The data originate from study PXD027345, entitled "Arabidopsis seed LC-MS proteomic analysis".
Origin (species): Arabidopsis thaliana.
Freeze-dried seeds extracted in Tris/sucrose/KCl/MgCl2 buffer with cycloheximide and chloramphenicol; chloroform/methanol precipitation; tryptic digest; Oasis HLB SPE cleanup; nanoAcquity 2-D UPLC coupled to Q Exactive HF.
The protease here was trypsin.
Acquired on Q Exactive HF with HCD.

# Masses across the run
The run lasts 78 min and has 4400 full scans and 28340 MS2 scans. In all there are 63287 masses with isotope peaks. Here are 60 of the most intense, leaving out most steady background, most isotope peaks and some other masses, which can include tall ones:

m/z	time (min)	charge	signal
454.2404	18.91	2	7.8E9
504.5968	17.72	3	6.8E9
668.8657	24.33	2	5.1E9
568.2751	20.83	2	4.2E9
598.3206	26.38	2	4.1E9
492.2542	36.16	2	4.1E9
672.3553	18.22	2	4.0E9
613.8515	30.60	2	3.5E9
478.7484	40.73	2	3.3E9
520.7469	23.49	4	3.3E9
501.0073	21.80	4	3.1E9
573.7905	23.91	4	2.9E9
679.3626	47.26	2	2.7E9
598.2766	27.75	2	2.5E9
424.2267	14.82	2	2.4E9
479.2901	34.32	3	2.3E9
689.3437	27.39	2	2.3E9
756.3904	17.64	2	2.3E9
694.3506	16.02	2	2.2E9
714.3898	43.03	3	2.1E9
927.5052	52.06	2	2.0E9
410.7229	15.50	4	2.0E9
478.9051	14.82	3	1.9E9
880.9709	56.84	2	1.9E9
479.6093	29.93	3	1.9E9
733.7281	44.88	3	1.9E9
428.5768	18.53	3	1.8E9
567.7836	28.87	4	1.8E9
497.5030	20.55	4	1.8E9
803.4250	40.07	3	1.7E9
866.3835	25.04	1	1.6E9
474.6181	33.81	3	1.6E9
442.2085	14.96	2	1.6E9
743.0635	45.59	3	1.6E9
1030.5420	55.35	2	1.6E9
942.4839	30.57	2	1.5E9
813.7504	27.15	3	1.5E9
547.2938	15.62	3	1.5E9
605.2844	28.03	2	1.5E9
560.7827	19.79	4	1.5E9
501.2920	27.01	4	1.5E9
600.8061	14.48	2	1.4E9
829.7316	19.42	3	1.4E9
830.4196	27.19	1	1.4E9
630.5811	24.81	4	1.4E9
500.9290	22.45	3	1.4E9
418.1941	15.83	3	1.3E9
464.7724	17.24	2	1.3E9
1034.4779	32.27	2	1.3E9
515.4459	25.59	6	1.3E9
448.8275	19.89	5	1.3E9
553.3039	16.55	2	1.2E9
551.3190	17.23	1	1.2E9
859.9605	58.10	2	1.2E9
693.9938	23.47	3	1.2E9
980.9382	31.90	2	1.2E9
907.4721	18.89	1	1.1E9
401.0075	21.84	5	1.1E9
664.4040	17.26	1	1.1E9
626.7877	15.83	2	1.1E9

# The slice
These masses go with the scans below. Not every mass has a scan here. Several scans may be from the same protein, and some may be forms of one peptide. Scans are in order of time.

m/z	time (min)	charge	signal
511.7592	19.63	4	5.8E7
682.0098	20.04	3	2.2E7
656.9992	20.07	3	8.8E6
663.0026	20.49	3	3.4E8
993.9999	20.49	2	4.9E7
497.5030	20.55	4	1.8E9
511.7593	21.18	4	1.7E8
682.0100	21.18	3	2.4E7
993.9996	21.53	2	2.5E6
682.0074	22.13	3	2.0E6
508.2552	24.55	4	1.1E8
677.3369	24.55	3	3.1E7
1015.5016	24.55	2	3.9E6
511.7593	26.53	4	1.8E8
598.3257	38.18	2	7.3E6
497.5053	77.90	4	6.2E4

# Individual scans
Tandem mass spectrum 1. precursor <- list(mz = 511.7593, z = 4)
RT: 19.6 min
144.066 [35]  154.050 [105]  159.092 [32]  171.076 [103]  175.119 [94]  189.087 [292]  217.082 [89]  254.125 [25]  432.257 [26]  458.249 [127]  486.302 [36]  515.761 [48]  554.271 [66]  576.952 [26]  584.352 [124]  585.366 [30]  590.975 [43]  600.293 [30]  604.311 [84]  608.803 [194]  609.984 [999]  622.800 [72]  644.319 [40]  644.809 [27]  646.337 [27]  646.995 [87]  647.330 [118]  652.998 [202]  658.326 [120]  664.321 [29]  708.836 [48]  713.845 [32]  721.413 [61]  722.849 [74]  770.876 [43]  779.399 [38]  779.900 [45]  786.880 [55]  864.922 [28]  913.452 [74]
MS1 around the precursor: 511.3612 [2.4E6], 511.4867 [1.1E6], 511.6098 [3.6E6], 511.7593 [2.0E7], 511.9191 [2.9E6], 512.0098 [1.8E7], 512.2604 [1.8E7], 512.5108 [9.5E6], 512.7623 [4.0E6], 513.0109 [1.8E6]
Fragment assignments: 175.119: y1; 584.352: y5; 721.413: y6; 458.249: y7^2; 515.761: y8^2; 608.803: y9^2; 779.399: y12^2; 590.975: y14^3; 609.984: y15^3; 652.998: y16^3; 217.082: b2; 600.293: y9-17^2; 713.845: y11-18^2; 189.087: a2; 159.092: imm(W); 779.900: y12^2 13C
Best hit: SEGGRIEVWDH[Carbamidomethyl]HAPQLR
Match probability: 80%
Also possible: SEGGRIEVWDHH[Carbamidomethyl]APQLR, 5%

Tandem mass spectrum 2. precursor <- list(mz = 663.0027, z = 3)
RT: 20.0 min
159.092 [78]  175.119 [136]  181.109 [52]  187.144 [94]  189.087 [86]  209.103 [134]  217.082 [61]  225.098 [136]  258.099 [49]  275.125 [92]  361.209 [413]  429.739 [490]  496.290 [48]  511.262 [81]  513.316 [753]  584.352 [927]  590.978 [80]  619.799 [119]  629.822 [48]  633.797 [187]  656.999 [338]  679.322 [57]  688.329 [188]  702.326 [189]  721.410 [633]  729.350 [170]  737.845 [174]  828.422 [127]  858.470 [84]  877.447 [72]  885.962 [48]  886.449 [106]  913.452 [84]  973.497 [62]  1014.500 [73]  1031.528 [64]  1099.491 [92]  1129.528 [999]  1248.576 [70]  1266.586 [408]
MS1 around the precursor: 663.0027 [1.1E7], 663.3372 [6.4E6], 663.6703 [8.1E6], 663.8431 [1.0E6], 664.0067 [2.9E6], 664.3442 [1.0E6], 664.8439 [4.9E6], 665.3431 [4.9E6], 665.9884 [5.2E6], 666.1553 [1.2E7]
Fragment assignments: 175.119: y1; 513.316: y4; 584.352: y5; 721.410: y6; 361.209: y6^2; 858.470: y7; 429.739: y7^2; 973.497: y8; 629.822: y10^2; 885.962: y15^2; 590.978: y15^3; 217.082: b2; 729.350: b7; 828.422: b8; 1014.500: b9; 1129.528: b10; 1266.586: b11; 633.797: b11^2; 702.326: b12^2; 737.845: b13^2; 496.290: y4-17; 877.447: y15-17^2; 1248.576: b11-18; 189.087: a2; 656.999: parent-18^3; 181.109: internal HA-28; 209.103: internal HA; 275.125: internal HH; 159.092: imm(W)
Best hit: SEGGRIEVWDHHAPQLR
Match probability: 99%

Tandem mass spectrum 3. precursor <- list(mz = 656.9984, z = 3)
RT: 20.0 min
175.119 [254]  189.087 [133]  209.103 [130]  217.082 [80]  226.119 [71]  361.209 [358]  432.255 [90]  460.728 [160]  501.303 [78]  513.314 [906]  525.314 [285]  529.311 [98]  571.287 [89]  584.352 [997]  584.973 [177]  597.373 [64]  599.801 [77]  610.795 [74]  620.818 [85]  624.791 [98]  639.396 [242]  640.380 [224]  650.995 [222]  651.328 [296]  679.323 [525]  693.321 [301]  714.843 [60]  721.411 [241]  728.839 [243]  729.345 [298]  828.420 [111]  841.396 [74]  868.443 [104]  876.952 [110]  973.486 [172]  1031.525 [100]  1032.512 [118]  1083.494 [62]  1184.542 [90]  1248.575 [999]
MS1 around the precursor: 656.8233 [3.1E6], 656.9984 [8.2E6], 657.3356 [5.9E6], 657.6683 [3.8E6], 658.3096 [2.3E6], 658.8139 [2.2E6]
Relative to scan 2, the neutral mass is about 18.01 Da lighter. The peaks in common include scan 2's b2, b7, b8, y1, y4, y5, y6 and y6^2. Shifted by that mass, divided by the ion's charge: scan 2's b11 to 1248.575, b11^2 to 624.791, b12^2 to 693.321, b13^2 to 728.839, y10^2 to 620.818.
Fragment assignments: 175.119: y1; 513.314: y4; 584.352: y5; 721.411: y6; 361.209: y6^2; 571.287: y9^2; 620.818: y10^2; 876.952: y15^2; 584.973: y15^3; 217.082: b2; 729.345: b7; 828.420: b8; 1248.575: b11; 624.791: b11^2; 693.321: b12^2; 728.839: b13^2; 841.396: b15^2; 868.443: y15-17^2; 189.087: a2; 650.995: parent-18^3; 651.328: parent-17^3; 209.103: internal HA; 226.119: internal PQ
Best hit: SEGGRIEVWD[Dehydrated]HHAPQLR
Match probability: 70%
Also possible: something unlisted, 30%

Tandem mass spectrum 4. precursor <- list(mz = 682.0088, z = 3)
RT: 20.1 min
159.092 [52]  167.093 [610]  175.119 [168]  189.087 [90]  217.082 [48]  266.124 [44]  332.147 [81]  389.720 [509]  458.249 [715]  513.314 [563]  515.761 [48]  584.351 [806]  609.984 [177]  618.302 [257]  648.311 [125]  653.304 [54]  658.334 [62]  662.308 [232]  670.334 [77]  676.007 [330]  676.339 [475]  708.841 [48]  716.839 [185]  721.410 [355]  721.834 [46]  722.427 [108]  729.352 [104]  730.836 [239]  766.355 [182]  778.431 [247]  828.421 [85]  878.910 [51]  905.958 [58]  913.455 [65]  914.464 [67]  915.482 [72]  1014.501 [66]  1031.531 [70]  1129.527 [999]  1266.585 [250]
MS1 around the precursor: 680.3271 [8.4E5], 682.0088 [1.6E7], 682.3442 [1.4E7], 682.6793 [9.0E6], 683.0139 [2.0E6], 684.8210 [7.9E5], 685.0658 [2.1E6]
Relative to scan 2, this peptide measures about 57.02 Da heavier. Shared peaks include scan 2's b7, b8, b9, b10, b11, y1, y4 and y5. Moved by the same mass, divided by the ion's charge: scan 2's b12^2 to 730.836, b13^2 to 766.355, y6 to 778.431, y6^2 to 389.720, y7 to 915.482.
Fragment assignments: 175.119: y1; 513.314: y4; 584.351: y5; 778.431: y6; 389.720: y6^2; 915.482: y7; 458.249: y7^2; 515.761: y8^2; 658.334: y10^2; 914.464: y15^2; 609.984: y15^3; 217.082: b2; 729.352: b7; 828.421: b8; 1014.501: b9; 1129.527: b10; 1266.585: b11; 730.836: b12^2; 766.355: b13^2; 878.910: b15^2; 905.958: y15-17^2; 721.834: b12-18^2; 189.087: a2; 676.007: parent-18^3; 676.339: parent-17^3; 266.124: internal H[Carbamidomethyl]A; 332.147: internal HH[Carbamidomethyl]; 159.092: imm(W)
Best hit: SEGGRIEVWDHH[Carbamidomethyl]APQLR
Match probability: 55%
Also possible: SEGGRIEVWDH[Carbamidomethyl]HAPQLR, 20%; something unlisted, 25%

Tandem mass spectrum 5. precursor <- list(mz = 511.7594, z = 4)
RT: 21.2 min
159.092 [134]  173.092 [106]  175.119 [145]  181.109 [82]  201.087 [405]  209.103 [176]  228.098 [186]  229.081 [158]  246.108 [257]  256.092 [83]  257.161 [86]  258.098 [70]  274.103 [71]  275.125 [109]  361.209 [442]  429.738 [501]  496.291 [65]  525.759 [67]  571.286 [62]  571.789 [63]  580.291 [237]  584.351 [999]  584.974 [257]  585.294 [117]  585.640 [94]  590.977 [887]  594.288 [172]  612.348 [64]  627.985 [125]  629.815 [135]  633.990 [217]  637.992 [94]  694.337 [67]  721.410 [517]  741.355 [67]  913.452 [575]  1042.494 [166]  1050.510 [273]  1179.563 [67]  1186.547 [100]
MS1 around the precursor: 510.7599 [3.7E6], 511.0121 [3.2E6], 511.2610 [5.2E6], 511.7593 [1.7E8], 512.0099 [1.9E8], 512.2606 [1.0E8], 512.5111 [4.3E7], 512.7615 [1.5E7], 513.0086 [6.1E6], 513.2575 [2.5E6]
Compared with scan 2, the neutral mass is about 57.02 Da heavier. The peaks in common include scan 2's y1, y5, y6, y6^2, y7^2 and y15^3. Shifted by that mass: scan 2's b2 to 274.103, b10 to 1186.547.
Fragment assignments: 175.119: y1; 257.161: y4^2; 584.351: y5; 721.410: y6; 361.209: y6^2; 429.738: y7^2; 580.291: y9^2; 590.977: y15^3; 633.990: y16^3; 274.103: b2; 1186.547: b10; 496.291: y4-17; 571.286: y9-18^2; 256.092: b2-18; 246.108: a2; 181.109: internal HA-28; 209.103: internal HA; 275.125: internal HH; 159.092: imm(W); 571.789: y9-18^2 13C
Best hit: [Carbamidomethyl]-SEGGRIEVWDHHAPQLR
Match probability: 70%
Also possible: SE[Carbamidomethyl]GGRIEVWDHHAPQLR, 15%; something unlisted, 15%

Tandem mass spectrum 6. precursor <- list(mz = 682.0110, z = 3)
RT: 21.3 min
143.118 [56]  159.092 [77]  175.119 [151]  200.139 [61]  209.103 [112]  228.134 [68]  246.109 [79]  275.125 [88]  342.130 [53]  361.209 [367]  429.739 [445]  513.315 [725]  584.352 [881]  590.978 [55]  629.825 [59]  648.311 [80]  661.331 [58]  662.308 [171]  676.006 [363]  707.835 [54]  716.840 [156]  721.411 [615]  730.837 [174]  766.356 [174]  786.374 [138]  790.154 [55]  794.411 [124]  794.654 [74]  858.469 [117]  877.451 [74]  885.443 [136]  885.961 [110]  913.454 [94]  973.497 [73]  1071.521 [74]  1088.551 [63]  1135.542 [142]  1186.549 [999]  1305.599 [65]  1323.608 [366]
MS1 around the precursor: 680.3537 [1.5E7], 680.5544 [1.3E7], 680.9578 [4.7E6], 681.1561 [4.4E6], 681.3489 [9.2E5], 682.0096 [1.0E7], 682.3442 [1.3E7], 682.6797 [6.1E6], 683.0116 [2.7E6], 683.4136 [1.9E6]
Relative to scan 2, this peptide measures about 57.02 Da heavier. Recurring here: scan 2's y6, y6^2, y7, y7^2, y8, y10^2, y15^2 and y15^3. Moved by the same mass: that scan's b7 to 786.374, b8 to 885.443, b9 to 1071.521, b10 to 1186.549, b11 to 1323.608.
Fragment assignments: 175.119: y1; 513.315: y4; 584.352: y5; 721.411: y6; 361.209: y6^2; 858.469: y7; 429.739: y7^2; 973.497: y8; 629.825: y10^2; 885.961: y15^2; 590.978: y15^3; 786.374: b7; 885.443: b8; 1071.521: b9; 1186.549: b10; 1323.608: b11; 662.308: b11^2; 730.837: b12^2; 766.356: b13^2; 877.451: y15-17^2; 1305.599: b11-18; 246.109: a2; 676.006: parent-18^3; 209.103: internal HA; 275.125: internal HH; 159.092: imm(W)
Best hit: [Carbamidomethyl]-SEGGRIEVWDHHAPQLR
Match probability: 70%
Also possible: something unlisted, 30%

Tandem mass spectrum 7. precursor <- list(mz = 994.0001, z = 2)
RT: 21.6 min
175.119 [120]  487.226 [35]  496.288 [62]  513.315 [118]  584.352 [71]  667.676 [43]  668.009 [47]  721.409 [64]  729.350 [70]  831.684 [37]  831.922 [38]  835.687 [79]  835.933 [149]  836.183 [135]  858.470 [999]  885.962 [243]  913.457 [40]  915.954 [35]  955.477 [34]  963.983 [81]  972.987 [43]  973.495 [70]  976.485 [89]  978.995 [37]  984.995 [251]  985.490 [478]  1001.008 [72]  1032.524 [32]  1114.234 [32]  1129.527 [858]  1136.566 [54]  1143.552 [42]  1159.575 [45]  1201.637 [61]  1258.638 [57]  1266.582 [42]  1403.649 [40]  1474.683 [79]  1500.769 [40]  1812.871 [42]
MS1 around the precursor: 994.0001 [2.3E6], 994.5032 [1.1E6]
Same neutral mass as scan 2, in a different charge state, but 2 min later. The peaks in common include scan 2's b11, y1, y4, y5, y6, y7, y8 and y15^2.
Fragment assignments: 175.119: y1; 513.315: y4; 584.352: y5; 721.409: y6; 858.470: y7; 973.495: y8; 1159.575: y9; 1258.638: y10; 1500.769: y12; 885.962: y15^2; 487.226: b5; 729.350: b7; 1129.527: b10; 1266.582: b11; 1403.649: b12; 1474.683: b13; 1812.871: b16; 496.288: y4-17; 955.477: y8-18; 984.995: parent-18^2; 985.490: parent-17^2
Best hit: SEGGRIEVWDHHAPQLR
Match probability: 99%

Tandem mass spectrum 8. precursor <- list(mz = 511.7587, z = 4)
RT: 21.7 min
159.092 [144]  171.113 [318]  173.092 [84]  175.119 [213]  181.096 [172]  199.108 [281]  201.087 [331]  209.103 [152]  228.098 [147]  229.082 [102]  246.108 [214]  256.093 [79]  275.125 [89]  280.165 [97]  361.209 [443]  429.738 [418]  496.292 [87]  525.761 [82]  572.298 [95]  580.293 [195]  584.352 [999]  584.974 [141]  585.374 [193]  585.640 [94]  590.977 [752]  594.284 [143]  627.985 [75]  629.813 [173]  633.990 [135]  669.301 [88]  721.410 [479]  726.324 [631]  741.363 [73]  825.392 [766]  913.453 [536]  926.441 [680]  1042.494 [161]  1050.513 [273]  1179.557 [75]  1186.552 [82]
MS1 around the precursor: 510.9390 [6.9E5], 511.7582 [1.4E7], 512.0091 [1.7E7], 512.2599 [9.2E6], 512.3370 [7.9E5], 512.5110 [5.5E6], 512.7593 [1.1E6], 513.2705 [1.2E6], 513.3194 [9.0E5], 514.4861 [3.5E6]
Against scan 2, this peptide measures about 57.02 Da heavier. Recurring here: scan 2's y1, y5, y6, y6^2, y7^2 and y15^3. Moved by the same mass: scan 2's b10 to 1186.552.
Fragment assignments: 175.119: y1; 584.352: y5; 721.410: y6; 361.209: y6^2; 429.738: y7^2; 580.293: y9^2; 590.977: y15^3; 633.990: y16^3; 1186.552: b10; 496.292: y4-17; 256.093: b2-18; 926.441: b16-18^2; 246.108: a2; 209.103: internal HA; 275.125: internal HH; 159.092: imm(W)
Best hit: [Carbamidomethyl]-SEGGRIEVWDHHAPQLR
Match probability: 75%
Also possible: SE[Carbamidomethyl]GGRIEVWDHHAPQLR, 5%; something unlisted, 20%

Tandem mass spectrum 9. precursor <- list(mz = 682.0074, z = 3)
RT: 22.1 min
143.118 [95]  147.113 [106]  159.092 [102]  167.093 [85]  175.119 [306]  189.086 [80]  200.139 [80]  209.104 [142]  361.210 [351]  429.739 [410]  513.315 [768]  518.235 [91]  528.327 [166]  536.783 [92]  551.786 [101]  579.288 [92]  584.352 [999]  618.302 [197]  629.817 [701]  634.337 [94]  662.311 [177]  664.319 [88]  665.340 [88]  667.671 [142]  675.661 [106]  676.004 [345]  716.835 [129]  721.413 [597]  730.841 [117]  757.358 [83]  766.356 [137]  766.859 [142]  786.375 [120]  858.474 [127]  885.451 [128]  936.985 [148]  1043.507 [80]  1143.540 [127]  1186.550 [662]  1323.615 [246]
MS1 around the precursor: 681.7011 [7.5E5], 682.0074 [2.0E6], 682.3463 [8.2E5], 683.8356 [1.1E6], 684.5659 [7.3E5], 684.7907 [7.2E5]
Fragment assignments: 175.119: y1; 513.315: y4; 584.352: y5; 721.413: y6; 361.210: y6^2; 858.474: y7; 429.739: y7^2; 786.375: b7; 885.451: b8; 1186.550: b10; 1323.615: b11; 662.311: b11^2; 730.841: b12^2; 766.356: b13^2; 757.358: b13-18^2; 676.004: parent-18^3; 209.104: internal HA; 159.092: imm(W); 766.859: b13^2 13C
Best hit: [Carbamidomethyl]-SEGGRIEVWDHHAPQLR
Match probability: 35%
Also possible: something unlisted, 65%

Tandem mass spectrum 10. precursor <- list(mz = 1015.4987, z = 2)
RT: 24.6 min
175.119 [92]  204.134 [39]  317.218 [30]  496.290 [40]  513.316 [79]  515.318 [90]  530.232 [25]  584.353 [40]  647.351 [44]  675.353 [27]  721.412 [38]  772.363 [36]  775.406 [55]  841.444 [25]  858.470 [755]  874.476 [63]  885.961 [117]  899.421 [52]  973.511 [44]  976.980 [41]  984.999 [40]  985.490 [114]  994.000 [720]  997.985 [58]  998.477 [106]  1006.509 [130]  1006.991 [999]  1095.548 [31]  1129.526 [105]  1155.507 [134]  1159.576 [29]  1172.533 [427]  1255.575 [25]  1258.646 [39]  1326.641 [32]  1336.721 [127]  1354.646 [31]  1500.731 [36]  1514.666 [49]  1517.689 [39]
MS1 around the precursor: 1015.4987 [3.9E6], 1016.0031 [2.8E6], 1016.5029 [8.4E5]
Against scan 2, the neutral mass is about 43.00 Da heavier. Shared peaks include that scan's y1, y4, y5, y6, y7 and y15^2. Shifted by that mass: that scan's b7 to 772.363, b10 to 1172.533.
Fragment assignments: 175.119: y1; 513.316: y4; 584.353: y5; 721.412: y6; 858.470: y7; 1159.576: y9; 1258.646: y10; 885.961: y15^2; 530.232: b5; 772.363: b7; 1172.533: b10; 1517.689: b13; 496.290: y4-17; 841.444: y7-17; 1155.507: b10-17; 1006.991: parent-17^2
Best hit: [Carbamyl]-SEGGRIEVWDHHAPQLR
Match probability: 85%
Also possible: something unlisted, 15%

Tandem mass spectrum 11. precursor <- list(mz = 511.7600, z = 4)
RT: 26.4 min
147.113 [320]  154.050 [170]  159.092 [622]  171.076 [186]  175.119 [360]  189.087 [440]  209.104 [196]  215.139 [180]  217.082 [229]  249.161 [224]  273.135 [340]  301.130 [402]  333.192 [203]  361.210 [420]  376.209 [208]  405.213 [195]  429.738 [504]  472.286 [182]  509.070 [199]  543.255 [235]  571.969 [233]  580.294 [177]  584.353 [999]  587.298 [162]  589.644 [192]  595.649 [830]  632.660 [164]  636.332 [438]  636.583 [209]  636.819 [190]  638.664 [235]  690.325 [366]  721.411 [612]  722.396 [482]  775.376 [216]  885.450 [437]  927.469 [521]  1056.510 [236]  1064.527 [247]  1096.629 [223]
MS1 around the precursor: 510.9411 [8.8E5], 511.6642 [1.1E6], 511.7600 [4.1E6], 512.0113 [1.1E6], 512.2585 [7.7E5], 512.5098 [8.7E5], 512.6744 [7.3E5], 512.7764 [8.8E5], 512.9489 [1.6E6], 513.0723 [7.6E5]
Fragment assignments: 175.119: y1; 584.353: y5; 721.411: y6; 361.210: y6^2; 429.738: y7^2; 580.294: y9^2; 571.969: y14^3; 885.450: b8; 159.092: imm(W)
Best hit: [Carbamidomethyl]-SEGGRIEVWDHHAPQLR
Match probability: 20%
Also possible: SEGGRIE[Carbamidomethyl]VWDHHAPQLR, 15%; something unlisted, 65%

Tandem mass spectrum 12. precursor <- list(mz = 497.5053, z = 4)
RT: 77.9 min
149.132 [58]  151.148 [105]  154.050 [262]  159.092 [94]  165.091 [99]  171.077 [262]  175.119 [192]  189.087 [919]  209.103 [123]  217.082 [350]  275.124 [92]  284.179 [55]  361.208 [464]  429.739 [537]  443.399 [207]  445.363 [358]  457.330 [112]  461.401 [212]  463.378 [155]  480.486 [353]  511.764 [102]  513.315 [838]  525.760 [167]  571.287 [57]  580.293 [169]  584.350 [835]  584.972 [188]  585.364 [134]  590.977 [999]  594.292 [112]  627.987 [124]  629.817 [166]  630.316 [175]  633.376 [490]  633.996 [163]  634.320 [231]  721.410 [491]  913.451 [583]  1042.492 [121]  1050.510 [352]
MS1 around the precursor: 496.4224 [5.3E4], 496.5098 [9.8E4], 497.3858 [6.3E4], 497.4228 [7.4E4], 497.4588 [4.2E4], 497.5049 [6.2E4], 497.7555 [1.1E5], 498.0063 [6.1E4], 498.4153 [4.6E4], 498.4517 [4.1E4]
The same neutral mass as scan 2, in a different charge state, but 58 min later. The peaks in common include that scan's b2, y1, y4, y5, y6, y6^2, y7^2 and y15^3.
Fragment assignments: 175.119: y1; 513.315: y4; 584.350: y5; 721.410: y6; 361.208: y6^2; 429.739: y7^2; 580.293: y9^2; 590.977: y15^3; 633.996: y16^3; 217.082: b2; 571.287: y9-18^2; 189.087: a2; 209.103: internal HA; 275.124: internal HH; 159.092: imm(W)
Best hit: SEGGRIEVWDHHAPQLR
Match probability: 99%

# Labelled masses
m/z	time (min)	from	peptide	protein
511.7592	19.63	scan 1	SEGGRIEVWDH[Carbamidomethyl]HAPQLR (site uncertain)	CRB
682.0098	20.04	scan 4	SEGGRIEVWDHH[Carbamidomethyl]APQLR (uncertain)	CRB, if the peptide is right
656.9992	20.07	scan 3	SEGGRIEVWD[Dehydrated]HHAPQLR (uncertain)	CRB, if the peptide is right
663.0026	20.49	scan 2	SEGGRIEVWDHHAPQLR	CRB
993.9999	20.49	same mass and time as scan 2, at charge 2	SEGGRIEVWDHHAPQLR	CRB
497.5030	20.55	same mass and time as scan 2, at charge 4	SEGGRIEVWDHHAPQLR	CRB
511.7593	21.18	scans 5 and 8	[Carbamidomethyl]-SEGGRIEVWDHHAPQLR (uncertain)	CRB, if the peptide is right
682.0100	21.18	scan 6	[Carbamidomethyl]-SEGGRIEVWDHHAPQLR (uncertain)	CRB, if the peptide is right
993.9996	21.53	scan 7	SEGGRIEVWDHHAPQLR	CRB
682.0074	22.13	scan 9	[Carbamidomethyl]-SEGGRIEVWDHHAPQLR (only a guess)	CRB, if the peptide is right
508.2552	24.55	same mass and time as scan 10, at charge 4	[Carbamyl]-SEGGRIEVWDHHAPQLR	CRB
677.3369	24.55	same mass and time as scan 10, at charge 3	[Carbamyl]-SEGGRIEVWDHHAPQLR	CRB
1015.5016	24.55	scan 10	[Carbamyl]-SEGGRIEVWDHHAPQLR	CRB
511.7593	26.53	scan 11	[Carbamidomethyl]-SEGGRIEVWDHHAPQLR (only a guess)	CRB, if the peptide is right
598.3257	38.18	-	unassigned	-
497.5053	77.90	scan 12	SEGGRIEVWDHHAPQLR	CRB